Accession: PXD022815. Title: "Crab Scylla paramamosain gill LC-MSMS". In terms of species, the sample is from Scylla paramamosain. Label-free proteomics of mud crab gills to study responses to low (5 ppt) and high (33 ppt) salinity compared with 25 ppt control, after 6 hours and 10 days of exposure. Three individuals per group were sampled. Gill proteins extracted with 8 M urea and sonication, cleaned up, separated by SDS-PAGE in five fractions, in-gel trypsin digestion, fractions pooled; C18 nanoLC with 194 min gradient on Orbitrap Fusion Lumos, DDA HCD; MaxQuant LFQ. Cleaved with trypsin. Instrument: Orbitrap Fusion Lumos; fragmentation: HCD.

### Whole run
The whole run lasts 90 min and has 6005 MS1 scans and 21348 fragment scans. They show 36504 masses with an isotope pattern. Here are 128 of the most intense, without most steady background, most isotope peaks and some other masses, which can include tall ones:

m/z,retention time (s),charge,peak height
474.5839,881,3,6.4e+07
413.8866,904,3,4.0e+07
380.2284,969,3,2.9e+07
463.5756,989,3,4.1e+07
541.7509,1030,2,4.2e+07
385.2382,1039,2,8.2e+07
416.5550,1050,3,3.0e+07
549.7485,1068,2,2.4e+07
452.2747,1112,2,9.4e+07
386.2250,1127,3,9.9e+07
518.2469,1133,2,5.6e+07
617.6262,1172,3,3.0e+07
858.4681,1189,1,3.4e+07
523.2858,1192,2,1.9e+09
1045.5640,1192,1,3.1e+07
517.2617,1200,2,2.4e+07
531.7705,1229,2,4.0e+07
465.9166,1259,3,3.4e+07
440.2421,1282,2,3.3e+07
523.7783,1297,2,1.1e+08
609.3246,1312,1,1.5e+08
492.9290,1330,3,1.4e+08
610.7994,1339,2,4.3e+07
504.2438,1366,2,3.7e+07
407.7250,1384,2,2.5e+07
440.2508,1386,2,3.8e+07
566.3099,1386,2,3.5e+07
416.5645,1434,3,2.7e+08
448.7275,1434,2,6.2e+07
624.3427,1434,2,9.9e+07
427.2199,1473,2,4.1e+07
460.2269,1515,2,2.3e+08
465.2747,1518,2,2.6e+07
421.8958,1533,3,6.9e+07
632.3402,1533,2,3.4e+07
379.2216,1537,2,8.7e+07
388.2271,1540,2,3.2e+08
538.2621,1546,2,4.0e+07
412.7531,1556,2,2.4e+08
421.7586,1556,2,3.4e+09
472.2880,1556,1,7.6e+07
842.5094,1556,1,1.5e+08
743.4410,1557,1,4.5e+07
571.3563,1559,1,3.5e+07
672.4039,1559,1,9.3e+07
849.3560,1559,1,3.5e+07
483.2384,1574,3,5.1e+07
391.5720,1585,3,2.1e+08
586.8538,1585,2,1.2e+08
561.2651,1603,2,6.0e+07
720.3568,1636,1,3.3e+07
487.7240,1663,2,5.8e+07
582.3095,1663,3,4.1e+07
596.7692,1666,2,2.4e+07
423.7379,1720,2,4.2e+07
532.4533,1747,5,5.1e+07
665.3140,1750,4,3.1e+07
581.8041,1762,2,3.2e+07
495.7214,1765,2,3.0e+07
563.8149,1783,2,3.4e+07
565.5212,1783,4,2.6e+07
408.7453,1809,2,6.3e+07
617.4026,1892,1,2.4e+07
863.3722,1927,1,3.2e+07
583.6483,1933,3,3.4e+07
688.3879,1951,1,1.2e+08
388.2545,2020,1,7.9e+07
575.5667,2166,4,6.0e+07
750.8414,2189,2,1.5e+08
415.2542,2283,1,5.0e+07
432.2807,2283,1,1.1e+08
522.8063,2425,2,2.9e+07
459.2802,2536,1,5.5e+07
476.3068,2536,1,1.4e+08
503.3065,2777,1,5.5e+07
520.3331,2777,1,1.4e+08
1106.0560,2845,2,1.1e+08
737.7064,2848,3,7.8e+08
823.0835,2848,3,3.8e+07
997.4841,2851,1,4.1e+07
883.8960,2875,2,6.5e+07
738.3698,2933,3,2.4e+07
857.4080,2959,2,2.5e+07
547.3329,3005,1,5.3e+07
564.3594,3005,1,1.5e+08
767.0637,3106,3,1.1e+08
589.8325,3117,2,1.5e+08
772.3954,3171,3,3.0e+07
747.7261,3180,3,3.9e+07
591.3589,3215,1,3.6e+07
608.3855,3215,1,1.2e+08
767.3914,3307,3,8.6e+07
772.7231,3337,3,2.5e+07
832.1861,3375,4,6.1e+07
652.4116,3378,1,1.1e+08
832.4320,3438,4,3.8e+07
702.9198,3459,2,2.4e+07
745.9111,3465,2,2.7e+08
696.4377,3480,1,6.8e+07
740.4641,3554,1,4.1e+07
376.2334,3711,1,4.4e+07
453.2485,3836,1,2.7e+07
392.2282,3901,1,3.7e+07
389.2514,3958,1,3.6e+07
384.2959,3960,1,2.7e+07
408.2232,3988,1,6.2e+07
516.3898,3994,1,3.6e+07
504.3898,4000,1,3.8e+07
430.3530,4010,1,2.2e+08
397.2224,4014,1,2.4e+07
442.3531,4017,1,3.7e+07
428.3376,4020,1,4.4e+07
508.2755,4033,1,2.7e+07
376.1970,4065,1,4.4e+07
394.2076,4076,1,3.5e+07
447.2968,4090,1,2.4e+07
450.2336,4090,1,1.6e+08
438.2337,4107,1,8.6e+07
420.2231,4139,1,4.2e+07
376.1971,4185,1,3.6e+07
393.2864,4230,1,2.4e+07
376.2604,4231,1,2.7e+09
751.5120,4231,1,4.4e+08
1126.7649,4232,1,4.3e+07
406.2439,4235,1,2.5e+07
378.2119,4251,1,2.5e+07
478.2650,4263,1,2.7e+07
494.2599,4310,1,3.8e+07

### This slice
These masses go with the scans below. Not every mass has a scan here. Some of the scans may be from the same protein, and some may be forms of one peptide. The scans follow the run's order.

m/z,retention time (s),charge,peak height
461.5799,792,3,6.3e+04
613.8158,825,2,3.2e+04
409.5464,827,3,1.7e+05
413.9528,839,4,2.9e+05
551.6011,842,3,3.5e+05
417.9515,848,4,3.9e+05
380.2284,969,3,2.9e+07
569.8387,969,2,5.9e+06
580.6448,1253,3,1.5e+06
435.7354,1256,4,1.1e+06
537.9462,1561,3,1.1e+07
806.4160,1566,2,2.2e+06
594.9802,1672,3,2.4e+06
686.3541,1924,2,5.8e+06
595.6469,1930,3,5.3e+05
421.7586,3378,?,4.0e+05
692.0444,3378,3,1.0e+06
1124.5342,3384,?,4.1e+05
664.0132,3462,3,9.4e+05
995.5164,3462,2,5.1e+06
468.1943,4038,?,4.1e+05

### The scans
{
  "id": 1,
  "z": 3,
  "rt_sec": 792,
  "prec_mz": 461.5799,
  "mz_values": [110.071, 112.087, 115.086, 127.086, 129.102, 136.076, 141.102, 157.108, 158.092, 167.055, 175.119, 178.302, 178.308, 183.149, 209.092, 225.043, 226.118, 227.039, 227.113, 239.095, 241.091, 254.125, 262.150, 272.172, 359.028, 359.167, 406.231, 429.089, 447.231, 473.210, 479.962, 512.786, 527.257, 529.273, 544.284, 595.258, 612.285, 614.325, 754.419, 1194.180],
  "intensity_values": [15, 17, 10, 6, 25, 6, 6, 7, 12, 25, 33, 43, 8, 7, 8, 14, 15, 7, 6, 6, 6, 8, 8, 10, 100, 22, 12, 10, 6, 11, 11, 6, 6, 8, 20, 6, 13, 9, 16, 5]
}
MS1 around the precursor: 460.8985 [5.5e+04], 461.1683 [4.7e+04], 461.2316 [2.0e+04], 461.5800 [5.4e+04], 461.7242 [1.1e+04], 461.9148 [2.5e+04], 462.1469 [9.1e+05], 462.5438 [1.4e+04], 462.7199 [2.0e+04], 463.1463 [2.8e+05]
Peaks accounted for:
y_1 +R: 175.12
y_2 +S: 262.15
y_4 +QG: 447.23
y_5 +P: 544.28
y_7 +PL: 754.42
y_9++ +NR: 512.79
b_3 +RSD: 359.17
b_4 +N: 473.21
y_1-H2O: 157.11
y_1-NH3: 158.09
y_5-NH3: 527.26
b_2-NH3: 227.11
b_5-NH3: 612.29
immonium R-NH3: 112.09
Proposed sequence: RSDNRPLPQGSR (99%)

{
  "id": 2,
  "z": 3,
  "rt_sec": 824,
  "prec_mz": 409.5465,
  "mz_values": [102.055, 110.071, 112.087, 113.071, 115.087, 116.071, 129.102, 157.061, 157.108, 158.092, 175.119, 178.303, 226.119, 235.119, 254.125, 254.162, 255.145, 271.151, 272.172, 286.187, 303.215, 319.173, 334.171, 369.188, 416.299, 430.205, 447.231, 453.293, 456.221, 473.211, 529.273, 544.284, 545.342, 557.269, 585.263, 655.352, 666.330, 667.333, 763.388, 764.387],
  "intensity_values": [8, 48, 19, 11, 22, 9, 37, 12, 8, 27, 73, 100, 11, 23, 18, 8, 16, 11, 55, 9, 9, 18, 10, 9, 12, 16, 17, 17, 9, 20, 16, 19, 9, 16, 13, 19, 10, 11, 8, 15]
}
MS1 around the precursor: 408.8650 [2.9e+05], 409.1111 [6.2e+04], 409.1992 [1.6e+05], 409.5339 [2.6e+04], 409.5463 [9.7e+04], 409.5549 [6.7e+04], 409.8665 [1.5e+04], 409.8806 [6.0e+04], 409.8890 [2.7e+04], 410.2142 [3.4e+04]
Relative to scan 1, this peptide measures about 156.10 Da lighter. The peaks in common include scan 1's y_1, y_4 and y_5.
Peaks accounted for:
y_1 +R: 175.12
y_3 +GS: 319.17
y_4 +Q: 447.23
y_5 +P: 544.28
b_4: 473.21
y_1-H2O: 157.11
y_1-NH3: 158.09
y_4-NH3: 430.21
immonium R-NH3: 112.09
Proposed sequence: SDNRPLPQGSR (99%)

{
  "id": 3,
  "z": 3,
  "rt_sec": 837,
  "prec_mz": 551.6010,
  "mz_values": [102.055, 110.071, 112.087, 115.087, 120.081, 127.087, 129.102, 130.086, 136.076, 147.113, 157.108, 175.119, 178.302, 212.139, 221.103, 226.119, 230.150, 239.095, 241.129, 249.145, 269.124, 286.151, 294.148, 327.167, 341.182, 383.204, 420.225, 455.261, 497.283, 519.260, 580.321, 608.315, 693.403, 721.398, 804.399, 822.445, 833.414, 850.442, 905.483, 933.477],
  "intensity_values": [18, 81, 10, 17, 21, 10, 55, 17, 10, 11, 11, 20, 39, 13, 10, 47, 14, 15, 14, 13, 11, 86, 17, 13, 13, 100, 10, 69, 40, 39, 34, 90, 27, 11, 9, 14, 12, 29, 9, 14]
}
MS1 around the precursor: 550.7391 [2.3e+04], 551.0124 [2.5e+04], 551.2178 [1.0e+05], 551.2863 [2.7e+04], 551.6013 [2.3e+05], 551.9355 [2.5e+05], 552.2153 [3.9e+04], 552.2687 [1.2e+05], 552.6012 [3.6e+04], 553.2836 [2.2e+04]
Peaks accounted for:
y_1 +K: 147.11
y_2 +M(+15.99): 294.15
y_4 +PQ: 519.26
b_2 +RE: 286.15
b_3 +P: 383.20
b_5 +PQ: 608.32
b_6 +I: 721.40
b_7 +E: 850.44
y_1-H2O: 129.10
y_1-NH3: 130.09
y_2-CH4SO: 230.15
y_4-CH4SO: 455.26
b_2-NH3: 269.12
b_7-NH3: 833.41
b_8-CH4SO: 933.48
a_5: 580.32
a_6: 693.40
a_7: 822.45
internal-PQ: 226.12
immonium E: 102.06
immonium H: 110.07
immonium R-NH3: 112.09
Proposed sequence: REPPQIEM(+15.99)HPQM(+15.99)K (99%)

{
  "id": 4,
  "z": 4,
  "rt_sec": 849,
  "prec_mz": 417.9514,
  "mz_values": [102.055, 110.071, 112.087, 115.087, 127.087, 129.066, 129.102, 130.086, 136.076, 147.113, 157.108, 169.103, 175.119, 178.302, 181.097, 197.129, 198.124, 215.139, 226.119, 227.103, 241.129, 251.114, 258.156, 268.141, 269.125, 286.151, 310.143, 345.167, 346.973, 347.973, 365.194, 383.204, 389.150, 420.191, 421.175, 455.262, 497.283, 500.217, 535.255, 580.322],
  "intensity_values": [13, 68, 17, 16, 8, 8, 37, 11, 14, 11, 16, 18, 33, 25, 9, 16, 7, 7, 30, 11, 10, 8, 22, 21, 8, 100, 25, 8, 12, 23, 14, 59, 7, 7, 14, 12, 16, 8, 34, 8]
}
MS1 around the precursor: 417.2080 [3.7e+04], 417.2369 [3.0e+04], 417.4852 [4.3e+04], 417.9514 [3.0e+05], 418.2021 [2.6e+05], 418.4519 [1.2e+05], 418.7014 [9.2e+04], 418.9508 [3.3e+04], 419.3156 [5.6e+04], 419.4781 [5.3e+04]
Peaks accounted for:
y_1 +K: 147.11
y_2 +M(+31.99): 310.14
y_4 +PQ: 535.26
b_2 +RE: 286.15
b_3 +P: 383.20
y_1-H2O: 129.10
y_1-NH3: 130.09
y_3-H2O: 420.19
y_3-NH3: 421.18
b_2-H2O: 268.14
b_2-NH3: 269.13
b_3-H2O: 365.19
a_2: 258.16
internal-PQ-CO: 198.12
internal-PQ: 226.12
internal-EP: 227.10
internal-PQM(+31.99): 389.15
immonium E: 102.06
immonium H: 110.07
immonium R-NH3: 112.09
Proposed sequence: REPPQIEM(+15.99)HPQM(+31.99)K (35%)

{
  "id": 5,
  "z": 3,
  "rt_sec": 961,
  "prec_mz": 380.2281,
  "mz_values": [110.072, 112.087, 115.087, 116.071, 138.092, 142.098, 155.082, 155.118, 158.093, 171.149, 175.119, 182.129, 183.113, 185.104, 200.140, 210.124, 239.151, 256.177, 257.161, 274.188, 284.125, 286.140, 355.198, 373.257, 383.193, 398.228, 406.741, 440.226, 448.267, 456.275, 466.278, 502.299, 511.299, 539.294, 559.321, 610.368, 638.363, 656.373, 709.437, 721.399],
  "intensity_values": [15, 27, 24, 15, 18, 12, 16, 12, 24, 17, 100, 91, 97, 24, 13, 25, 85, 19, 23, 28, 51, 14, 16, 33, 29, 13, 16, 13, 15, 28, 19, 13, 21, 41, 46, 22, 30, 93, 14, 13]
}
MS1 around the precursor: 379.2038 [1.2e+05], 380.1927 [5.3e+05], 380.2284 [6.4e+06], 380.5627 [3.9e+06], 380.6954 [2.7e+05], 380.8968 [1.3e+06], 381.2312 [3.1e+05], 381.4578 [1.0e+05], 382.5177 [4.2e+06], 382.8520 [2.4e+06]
Peaks accounted for:
y_1 +R: 175.12
y_2 +V: 274.19
y_3 +V: 373.26
y_4 +E: 502.30
y_5 +G: 559.32
y_6 +P: 656.37
y_7++ +R: 406.74
y_8++ +V: 456.28
y_1-NH3: 158.09
y_2-H2O: 256.18
y_2-NH3: 257.16
y_6-H2O: 638.36
y_7-NH3++: 398.23
b_2-H2O: 210.12
b_4-NH3: 466.28
a_2: 200.14
internal-PG: 155.08
internal-PGE: 284.13
internal-GEV: 286.14
internal-PGEV: 383.19
internal-RPGE: 440.23
immonium R-NH3: 112.09
Proposed sequence: QVVRPGEVVR (99%)

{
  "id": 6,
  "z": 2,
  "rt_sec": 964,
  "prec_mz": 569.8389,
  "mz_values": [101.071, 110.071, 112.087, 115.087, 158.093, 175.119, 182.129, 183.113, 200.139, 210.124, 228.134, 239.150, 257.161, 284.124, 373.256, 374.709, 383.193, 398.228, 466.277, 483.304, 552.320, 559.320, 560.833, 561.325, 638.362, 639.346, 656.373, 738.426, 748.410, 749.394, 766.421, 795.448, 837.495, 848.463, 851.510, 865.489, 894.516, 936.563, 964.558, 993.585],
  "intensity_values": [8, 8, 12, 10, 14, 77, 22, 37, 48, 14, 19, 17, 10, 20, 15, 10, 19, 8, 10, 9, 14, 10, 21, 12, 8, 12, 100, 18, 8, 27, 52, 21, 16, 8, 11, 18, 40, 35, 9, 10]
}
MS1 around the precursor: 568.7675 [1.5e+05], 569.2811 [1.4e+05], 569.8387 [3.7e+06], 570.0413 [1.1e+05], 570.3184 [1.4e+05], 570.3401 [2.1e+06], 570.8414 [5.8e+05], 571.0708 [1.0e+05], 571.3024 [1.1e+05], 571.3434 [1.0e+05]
The same neutral mass as scan 5, in a different charge state and at about the same time. Shared peaks include scan 5's y_1, y_3, y_5 and y_6.
Peaks accounted for:
y_1 +R: 175.12
y_3 +VV: 373.26
y_5 +GE: 559.32
y_6 +P: 656.37
b_2 +QV: 228.13
b_4 +VR: 483.30
b_7 +PGE: 766.42
b_8 +V: 865.49
b_9 +V: 964.56
y_1-NH3: 158.09
y_2-NH3: 257.16
y_6-H2O: 638.36
y_6-NH3: 639.35
y_7-NH3: 795.45
y_7-NH3++: 398.23
y_8-NH3: 894.52
y_9-NH3: 993.59
b_2-H2O: 210.12
b_4-NH3: 466.28
b_7-H2O: 748.41
b_7-NH3: 749.39
b_7-H2O++: 374.71
b_8-NH3: 848.46
a_1: 101.07
a_2: 200.14
a_7: 738.43
a_8: 837.50
a_9: 936.56
parent-H2O++: 560.83
parent-NH3++: 561.33
internal-PGE: 284.12
internal-PGEV: 383.19
immonium R-NH3: 112.09
Proposed sequence: QVVRPGEVVR (99%)

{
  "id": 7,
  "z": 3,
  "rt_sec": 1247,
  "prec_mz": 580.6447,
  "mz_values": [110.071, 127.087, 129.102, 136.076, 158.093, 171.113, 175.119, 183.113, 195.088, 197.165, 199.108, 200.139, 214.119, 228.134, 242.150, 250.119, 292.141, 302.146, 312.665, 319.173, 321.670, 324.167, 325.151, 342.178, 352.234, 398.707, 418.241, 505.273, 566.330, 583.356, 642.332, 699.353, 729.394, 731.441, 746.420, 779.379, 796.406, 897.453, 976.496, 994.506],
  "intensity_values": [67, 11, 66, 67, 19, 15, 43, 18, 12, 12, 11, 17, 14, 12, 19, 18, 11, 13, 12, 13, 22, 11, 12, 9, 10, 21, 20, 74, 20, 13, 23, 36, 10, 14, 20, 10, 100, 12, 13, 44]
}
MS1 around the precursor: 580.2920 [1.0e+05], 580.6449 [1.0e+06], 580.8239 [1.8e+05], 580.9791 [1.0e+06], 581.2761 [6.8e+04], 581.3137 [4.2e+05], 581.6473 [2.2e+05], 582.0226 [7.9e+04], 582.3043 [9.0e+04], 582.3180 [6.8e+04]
Peaks accounted for:
y_1 +R: 175.12
y_3 +SG: 319.17
y_4 +V: 418.24
y_5 +S: 505.27
y_6 +H: 642.33
y_6++: 321.67
y_7 +G: 699.35
y_8 +P: 796.41
y_8++: 398.71
y_9 +T: 897.45
y_10 +P: 994.51
b_5: 583.36
b_6 +Y: 746.42
y_1-NH3: 158.09
y_3-NH3: 302.15
y_6-H2O++: 312.67
y_8-NH3: 779.38
y_10-H2O: 976.50
b_3-H2O: 352.23
b_5-NH3: 566.33
b_6-NH3: 729.39
internal-PT-CO: 171.11
internal-GH: 195.09
internal-PT: 199.11
internal-QV-CO: 200.14
internal-VN: 214.12
internal-QV: 228.13
internal-LQ: 242.15
internal-PGH: 292.14
internal-HSV: 324.17
internal-QVN: 342.18
immonium H: 110.07
immonium Y: 136.08
Proposed sequence: KLQVNYPTPGHSVSGR (99%)

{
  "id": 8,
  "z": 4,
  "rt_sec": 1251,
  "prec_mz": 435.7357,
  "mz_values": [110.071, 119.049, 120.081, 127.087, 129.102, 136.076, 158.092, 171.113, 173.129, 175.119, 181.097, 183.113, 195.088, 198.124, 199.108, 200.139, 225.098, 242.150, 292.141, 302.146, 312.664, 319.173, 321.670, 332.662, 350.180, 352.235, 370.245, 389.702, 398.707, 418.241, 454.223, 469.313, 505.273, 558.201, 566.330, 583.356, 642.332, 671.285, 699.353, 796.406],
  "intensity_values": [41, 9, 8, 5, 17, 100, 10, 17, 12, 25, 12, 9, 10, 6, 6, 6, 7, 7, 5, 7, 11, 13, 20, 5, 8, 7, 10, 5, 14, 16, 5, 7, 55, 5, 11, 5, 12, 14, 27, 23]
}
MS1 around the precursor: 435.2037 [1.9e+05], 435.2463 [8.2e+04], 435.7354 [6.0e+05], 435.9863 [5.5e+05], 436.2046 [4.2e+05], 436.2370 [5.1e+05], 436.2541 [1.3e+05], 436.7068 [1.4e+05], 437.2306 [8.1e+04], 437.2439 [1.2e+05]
Same neutral mass as scan 7, in a different charge state and at about the same time. The peaks in common include that scan's y_3, y_4, y_5, y_6, y_6++, y_7, y_8 and y_8++.
Peaks accounted for:
y_1 +R: 175.12
y_3 +SG: 319.17
y_4 +V: 418.24
y_5 +S: 505.27
y_6 +H: 642.33
y_6++: 321.67
y_7 +G: 699.35
y_7++: 350.18
y_8 +P: 796.41
y_8++: 398.71
b_3 +KLQ: 370.25
b_4 +V: 469.31
b_5 +N: 583.36
y_1-NH3: 158.09
y_3-NH3: 302.15
y_6-H2O++: 312.66
y_8-H2O++: 389.70
b_3-H2O: 352.24
b_5-NH3: 566.33
internal-PT-CO: 171.11
internal-PT-H2O: 181.10
internal-GH: 195.09
internal-PT: 199.11
internal-HS: 225.10
internal-LQ: 242.15
internal-PGH: 292.14
immonium H: 110.07
immonium Y: 136.08
Proposed sequence: KLQVNYPTPGHSVSGR (99%)

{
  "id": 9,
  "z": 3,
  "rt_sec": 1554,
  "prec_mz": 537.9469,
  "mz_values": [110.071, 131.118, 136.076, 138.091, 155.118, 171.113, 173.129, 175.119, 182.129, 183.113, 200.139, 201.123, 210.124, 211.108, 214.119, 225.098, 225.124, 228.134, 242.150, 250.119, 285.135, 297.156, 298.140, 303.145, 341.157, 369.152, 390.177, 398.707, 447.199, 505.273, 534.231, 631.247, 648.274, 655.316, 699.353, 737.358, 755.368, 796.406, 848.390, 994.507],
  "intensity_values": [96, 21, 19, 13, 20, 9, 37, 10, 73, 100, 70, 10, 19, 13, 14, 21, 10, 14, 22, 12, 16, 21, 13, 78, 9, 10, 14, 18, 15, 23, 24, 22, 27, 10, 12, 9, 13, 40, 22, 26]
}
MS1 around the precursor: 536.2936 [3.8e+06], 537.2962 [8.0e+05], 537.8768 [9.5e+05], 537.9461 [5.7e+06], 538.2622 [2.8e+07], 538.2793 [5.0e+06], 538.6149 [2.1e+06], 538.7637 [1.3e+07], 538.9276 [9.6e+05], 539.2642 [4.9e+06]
Against scan 7, this peptide measures about 128.09 Da lighter. Recurring here: scan 7's y_1, y_5, y_7, y_8, y_8++ and y_10.
Peaks accounted for:
y_1 +R: 175.12
y_5: 505.27
y_7 +GH: 699.35
y_8 +P: 796.41
y_8++: 398.71
y_10 +PT: 994.51
b_2 +LQ: 242.15
b_2-NH3: 225.12
immonium H: 110.07
immonium Y: 136.08
Proposed sequence: LQVNYPTPGHSVSGR (90%)

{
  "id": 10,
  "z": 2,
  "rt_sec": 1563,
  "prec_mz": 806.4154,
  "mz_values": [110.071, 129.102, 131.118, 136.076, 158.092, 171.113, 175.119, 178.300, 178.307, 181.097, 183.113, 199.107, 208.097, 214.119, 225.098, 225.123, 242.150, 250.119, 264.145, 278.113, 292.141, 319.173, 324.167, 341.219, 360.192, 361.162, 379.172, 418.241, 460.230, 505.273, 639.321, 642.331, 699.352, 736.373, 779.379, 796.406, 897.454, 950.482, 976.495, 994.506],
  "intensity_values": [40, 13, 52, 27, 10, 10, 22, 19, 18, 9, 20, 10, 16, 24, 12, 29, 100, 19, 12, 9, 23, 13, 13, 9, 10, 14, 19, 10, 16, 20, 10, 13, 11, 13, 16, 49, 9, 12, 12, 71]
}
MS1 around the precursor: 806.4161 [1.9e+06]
The same neutral mass as scan 9, at another charge and at about the same time. The peaks in common include scan 9's b_2, y_1, y_5, y_7, y_8 and y_10.
Peaks accounted for:
y_1 +R: 175.12
y_3 +SG: 319.17
y_4 +V: 418.24
y_5 +S: 505.27
y_6 +H: 642.33
y_7 +G: 699.35
y_8 +P: 796.41
y_9 +T: 897.45
y_10 +P: 994.51
b_2 +LQ: 242.15
b_3 +V: 341.22
y_1-NH3: 158.09
y_8-NH3: 779.38
y_10-H2O: 976.50
b_2-NH3: 225.12
internal-PT-CO: 171.11
internal-PT-H2O: 181.10
internal-PT: 199.11
internal-VN: 214.12
internal-HS: 225.10
internal-NY-CO: 250.12
internal-NY: 278.11
internal-PGH: 292.14
internal-HSV: 324.17
internal-PGHS: 379.17
immonium H: 110.07
immonium Y: 136.08
Proposed sequence: LQVNYPTPGHSVSGR (99%)

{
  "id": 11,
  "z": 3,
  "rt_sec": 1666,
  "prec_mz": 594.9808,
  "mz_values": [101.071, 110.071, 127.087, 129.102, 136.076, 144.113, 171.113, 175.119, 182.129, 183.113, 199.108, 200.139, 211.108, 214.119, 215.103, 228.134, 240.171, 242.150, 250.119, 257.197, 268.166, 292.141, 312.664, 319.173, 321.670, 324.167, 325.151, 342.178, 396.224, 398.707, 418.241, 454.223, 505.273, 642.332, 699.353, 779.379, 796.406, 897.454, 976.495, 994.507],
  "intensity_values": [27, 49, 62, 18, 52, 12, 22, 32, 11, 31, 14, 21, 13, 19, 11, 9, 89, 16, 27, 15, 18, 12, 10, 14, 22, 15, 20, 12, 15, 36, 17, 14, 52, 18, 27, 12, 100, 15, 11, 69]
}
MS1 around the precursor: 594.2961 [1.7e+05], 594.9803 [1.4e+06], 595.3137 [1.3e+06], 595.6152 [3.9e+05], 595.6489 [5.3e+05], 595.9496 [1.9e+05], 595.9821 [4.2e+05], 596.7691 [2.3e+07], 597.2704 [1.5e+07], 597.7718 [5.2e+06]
Against scan 8, this peptide measures about 43.01 Da heavier. Recurring here: scan 8's y_3, y_4, y_5, y_6, y_6++, y_7, y_8 and y_8++.
Peaks accounted for:
y_1 +R: 175.12
y_3 +SG: 319.17
y_4 +V: 418.24
y_5 +S: 505.27
y_6 +H: 642.33
y_6++: 321.67
y_7 +G: 699.35
y_8 +P: 796.41
y_8++: 398.71
y_9 +T: 897.45
y_10 +P: 994.51
y_6-H2O++: 312.66
y_8-NH3: 779.38
y_10-H2O: 976.50
b_2-NH3: 268.17
b_3-NH3: 396.22
a_1: 144.11
a_2: 257.20
internal-PT-CO: 171.11
internal-PT: 199.11
internal-QV-CO: 200.14
internal-VN: 214.12
internal-QV: 228.13
internal-LQ: 242.15
internal-PGH: 292.14
internal-HSV: 324.17
internal-QVN: 342.18
immonium Q: 101.07
immonium H: 110.07
immonium Y: 136.08
Proposed sequence: (+43.01)-KLQVNYPTPGHSVSGR (50%); or K(+43.01)LQVNYPTPGHSVSGR (35%)
The peaks do not settle the modification site.

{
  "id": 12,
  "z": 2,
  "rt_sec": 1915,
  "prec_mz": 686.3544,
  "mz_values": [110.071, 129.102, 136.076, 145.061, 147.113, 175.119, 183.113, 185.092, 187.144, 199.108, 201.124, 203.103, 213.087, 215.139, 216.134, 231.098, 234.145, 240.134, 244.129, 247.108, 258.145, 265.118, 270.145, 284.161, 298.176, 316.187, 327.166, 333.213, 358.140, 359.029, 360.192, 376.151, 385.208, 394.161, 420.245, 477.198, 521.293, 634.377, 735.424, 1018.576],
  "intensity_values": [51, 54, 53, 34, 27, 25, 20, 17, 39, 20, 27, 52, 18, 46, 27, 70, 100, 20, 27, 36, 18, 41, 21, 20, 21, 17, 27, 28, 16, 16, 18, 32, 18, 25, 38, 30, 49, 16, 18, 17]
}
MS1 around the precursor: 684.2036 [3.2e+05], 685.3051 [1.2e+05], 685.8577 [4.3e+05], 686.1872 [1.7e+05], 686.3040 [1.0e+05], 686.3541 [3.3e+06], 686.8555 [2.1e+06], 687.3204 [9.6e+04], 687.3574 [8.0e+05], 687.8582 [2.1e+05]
Peaks accounted for:
y_1 +K: 147.11
y_2 +S: 234.15
y_3 +V: 333.21
y_4 +S: 420.25
y_5 +T: 521.29
y_6 +I: 634.38
y_7 +T: 735.42
b_2 +SG: 145.06
b_3 +V: 244.13
y_1-H2O: 129.10
y_3-NH3: 316.19
b_4-H2O: 327.17
a_3: 216.13
internal-GVT-H2O: 240.13
internal-GVT: 258.15
internal-TEY-H2O: 376.15
internal-TEY: 394.16
immonium Y: 136.08
Proposed sequence: SGVTEYTITSVSK (99%)

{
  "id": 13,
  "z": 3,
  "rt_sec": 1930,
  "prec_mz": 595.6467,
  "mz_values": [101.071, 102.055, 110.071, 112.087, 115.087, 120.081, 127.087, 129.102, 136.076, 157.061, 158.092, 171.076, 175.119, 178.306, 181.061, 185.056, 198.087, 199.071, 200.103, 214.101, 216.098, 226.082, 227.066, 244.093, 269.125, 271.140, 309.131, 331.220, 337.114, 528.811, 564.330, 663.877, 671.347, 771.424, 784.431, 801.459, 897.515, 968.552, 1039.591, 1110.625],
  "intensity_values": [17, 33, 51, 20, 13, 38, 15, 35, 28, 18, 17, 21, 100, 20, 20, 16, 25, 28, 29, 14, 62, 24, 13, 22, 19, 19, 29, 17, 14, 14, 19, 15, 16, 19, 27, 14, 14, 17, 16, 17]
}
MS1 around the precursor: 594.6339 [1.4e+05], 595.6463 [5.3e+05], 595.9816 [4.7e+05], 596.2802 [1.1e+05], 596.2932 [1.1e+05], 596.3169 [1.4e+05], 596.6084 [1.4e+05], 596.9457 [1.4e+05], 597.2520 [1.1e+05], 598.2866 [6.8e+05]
Peaks accounted for:
y_1 +R: 175.12
y_2 +R: 331.22
y_6: 801.46
y_9++ +AAI: 528.81
y_10++ +A: 564.33
y_12++ +AQ: 663.88
y_15++ +GGT: 771.42
b_2 +NE: 244.09
y_1-NH3: 158.09
y_5-NH3: 671.35
y_6-NH3: 784.43
y_7-NH3: 897.52
y_8-NH3: 968.55
y_9-NH3: 1039.59
y_10-NH3: 1110.63
b_2-H2O: 226.08
b_2-NH3: 227.07
a_2: 216.10
internal-AQ: 200.10
internal-AQA: 271.14
immonium Q: 101.07
immonium E: 102.06
immonium R-NH3: 112.09
Proposed sequence: NEGGTAQAAAIIEVERR (90%)

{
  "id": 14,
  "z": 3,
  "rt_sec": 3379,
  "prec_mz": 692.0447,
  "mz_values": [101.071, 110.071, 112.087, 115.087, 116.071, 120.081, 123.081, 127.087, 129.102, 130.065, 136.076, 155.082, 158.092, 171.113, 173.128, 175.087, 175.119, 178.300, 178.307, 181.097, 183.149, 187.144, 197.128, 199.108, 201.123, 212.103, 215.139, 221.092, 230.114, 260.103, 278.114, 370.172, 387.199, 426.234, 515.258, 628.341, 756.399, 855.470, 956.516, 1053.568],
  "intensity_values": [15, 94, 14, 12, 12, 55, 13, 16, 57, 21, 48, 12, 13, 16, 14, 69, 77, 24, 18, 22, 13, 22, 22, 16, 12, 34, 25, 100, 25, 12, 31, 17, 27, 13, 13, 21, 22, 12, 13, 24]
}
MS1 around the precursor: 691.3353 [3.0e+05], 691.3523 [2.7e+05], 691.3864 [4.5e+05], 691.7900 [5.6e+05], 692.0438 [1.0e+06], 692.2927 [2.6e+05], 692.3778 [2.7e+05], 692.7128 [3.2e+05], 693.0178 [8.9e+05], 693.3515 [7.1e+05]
Peaks accounted for:
y_1 +R: 175.12
y_3 +PD: 387.20
y_4 +Q: 515.26
y_5 +I: 628.34
y_6 +Q: 756.40
y_7 +V: 855.47
y_8 +T: 956.52
y_9 +P: 1053.57
b_2 +IT: 215.14
y_1-NH3: 158.09
y_3-NH3: 370.17
b_2-H2O: 197.13
a_2: 187.14
internal-PTVQ: 426.23
immonium Q: 101.07
immonium R-NH3: 112.09
immonium Y: 136.08
Proposed sequence: ITITQYTSLPTVQIQPDR (99%)

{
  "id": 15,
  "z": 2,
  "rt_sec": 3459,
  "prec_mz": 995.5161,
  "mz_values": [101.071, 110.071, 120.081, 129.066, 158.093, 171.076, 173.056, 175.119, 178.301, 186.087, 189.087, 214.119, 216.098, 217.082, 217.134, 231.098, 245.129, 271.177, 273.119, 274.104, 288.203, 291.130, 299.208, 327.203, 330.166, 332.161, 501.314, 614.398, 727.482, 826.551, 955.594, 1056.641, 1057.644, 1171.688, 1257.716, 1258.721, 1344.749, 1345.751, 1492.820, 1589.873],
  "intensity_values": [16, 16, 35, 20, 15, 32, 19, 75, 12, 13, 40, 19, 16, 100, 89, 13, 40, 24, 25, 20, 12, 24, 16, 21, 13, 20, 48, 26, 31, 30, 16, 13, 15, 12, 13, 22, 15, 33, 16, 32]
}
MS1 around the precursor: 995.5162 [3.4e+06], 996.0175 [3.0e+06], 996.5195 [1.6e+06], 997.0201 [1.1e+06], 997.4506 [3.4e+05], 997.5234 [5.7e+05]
Peaks accounted for:
y_1 +R: 175.12
y_2 +L: 288.20
y_5 +GGV: 501.31
y_6 +I: 614.40
y_7 +L: 727.48
y_8 +V: 826.55
y_9 +E: 955.59
y_10 +T: 1056.64
y_12 +SN: 1257.72
y_13 +S: 1344.75
b_2 +TD: 217.08
b_3 +G: 274.10
y_1-NH3: 158.09
y_2-NH3: 271.18
a_2: 189.09
internal-DG: 173.06
internal-GQ: 186.09
internal-GGV: 214.12
internal-NT: 216.10
internal-PF-CO: 217.13
internal-TE: 231.10
internal-PF: 245.13
internal-IGGV: 327.20
internal-TEV: 330.17
internal-PFS: 332.16
immonium Q: 101.07
immonium F: 120.08
y_10 M+1: 1057.64
Proposed sequence: TDGQPFSSNTEVLIGGVLR (99%)

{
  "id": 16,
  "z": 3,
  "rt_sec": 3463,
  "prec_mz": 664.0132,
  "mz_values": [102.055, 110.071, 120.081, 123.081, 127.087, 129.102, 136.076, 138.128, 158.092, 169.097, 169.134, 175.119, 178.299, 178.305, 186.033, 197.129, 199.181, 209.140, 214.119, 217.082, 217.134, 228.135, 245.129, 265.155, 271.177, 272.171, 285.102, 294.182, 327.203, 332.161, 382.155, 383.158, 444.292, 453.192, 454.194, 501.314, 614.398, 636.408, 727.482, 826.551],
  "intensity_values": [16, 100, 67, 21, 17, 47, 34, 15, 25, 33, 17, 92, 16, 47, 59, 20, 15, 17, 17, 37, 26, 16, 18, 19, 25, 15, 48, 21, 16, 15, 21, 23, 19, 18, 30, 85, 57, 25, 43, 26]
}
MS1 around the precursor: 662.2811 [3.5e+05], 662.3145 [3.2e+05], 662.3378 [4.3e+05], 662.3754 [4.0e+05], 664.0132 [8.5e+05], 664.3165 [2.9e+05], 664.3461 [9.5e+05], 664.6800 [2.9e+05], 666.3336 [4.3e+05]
Same neutral mass as scan 15, in a different charge state and at about the same time. Recurring here: scan 15's b_2, y_1, y_5, y_6, y_7 and y_8.
Peaks accounted for:
y_1 +R: 175.12
y_4 +GVL: 444.29
y_5 +G: 501.31
y_6 +I: 614.40
y_7 +L: 727.48
y_8 +V: 826.55
b_2 +TD: 217.08
y_1-NH3: 158.09
y_2-NH3: 271.18
internal-GGV: 214.12
internal-IGG: 228.14
internal-IGGV: 327.20
internal-PFS: 332.16
immonium E: 102.06
immonium F: 120.08
Proposed sequence: TDGQPFSSNTEVLIGGVLR (90%)

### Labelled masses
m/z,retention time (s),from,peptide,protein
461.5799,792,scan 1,RSDNRPLPQGSR,Basement membrane-specific heparan sulfate proteoglycan core protein (A0AAW0UMJ9)
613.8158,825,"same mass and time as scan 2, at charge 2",SDNRPLPQGSR,Basement membrane-specific heparan sulfate proteoglycan core protein (A0AAW0UMJ9)
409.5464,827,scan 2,SDNRPLPQGSR,Basement membrane-specific heparan sulfate proteoglycan core protein (A0AAW0UMJ9)
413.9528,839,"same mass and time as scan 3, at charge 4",REPPQIEM(+15.99)HPQM(+15.99)K,Basement membrane-specific heparan sulfate proteoglycan core protein (A0AAW0UMJ9)
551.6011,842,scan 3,REPPQIEM(+15.99)HPQM(+15.99)K,Basement membrane-specific heparan sulfate proteoglycan core protein (A0AAW0UMJ9)
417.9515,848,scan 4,REPPQIEM(+15.99)HPQM(+31.99)K (only a guess),"Basement membrane-specific heparan sulfate proteoglycan core protein (A0AAW0UMJ9), if the peptide is right"
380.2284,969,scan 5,QVVRPGEVVR,Basement membrane-specific heparan sulfate proteoglycan core protein (A0AAW0UMJ9)
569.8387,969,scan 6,QVVRPGEVVR,Basement membrane-specific heparan sulfate proteoglycan core protein (A0AAW0UMJ9)
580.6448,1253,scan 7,KLQVNYPTPGHSVSGR,Basement membrane-specific heparan sulfate proteoglycan core protein (A0AAW0UMJ9)
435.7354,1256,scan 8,KLQVNYPTPGHSVSGR,Basement membrane-specific heparan sulfate proteoglycan core protein (A0AAW0UMJ9)
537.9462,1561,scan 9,LQVNYPTPGHSVSGR,Basement membrane-specific heparan sulfate proteoglycan core protein (A0AAW0UMJ9)
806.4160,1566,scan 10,LQVNYPTPGHSVSGR,Basement membrane-specific heparan sulfate proteoglycan core protein (A0AAW0UMJ9)
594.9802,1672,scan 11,(+43.01)-KLQVNYPTPGHSVSGR (site uncertain),Basement membrane-specific heparan sulfate proteoglycan core protein (A0AAW0UMJ9)
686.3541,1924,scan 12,SGVTEYTITSVSK,Basement membrane-specific heparan sulfate proteoglycan core protein (A0AAW0UMJ9)
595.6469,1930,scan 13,NEGGTAQAAAIIEVERR,Basement membrane-specific heparan sulfate proteoglycan core protein (A0AAW0UMJ9)
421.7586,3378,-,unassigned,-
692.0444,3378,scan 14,ITITQYTSLPTVQIQPDR,Basement membrane-specific heparan sulfate proteoglycan core protein (A0AAW0UMJ9)
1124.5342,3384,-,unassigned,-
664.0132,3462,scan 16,TDGQPFSSNTEVLIGGVLR,Basement membrane-specific heparan sulfate proteoglycan core protein (A0AAW0UMJ9)
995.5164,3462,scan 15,TDGQPFSSNTEVLIGGVLR,Basement membrane-specific heparan sulfate proteoglycan core protein (A0AAW0UMJ9)
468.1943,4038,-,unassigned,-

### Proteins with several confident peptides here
- Scans 1, 2, 3, 5, 6, 7, 8, 9, 10, 11, 12, 13, 14, 15 and 16: 10 peptides of Basement membrane-specific heparan sulfate proteoglycan core protein (O3P69_003490, A0AAW0UMJ9). These scans cover residues 1290-1307, 1369-1397, 1426-1444, 1516-1544, 1624-1635 and 1689-1698 of its 2735 residues. Scan 4 may belong here too.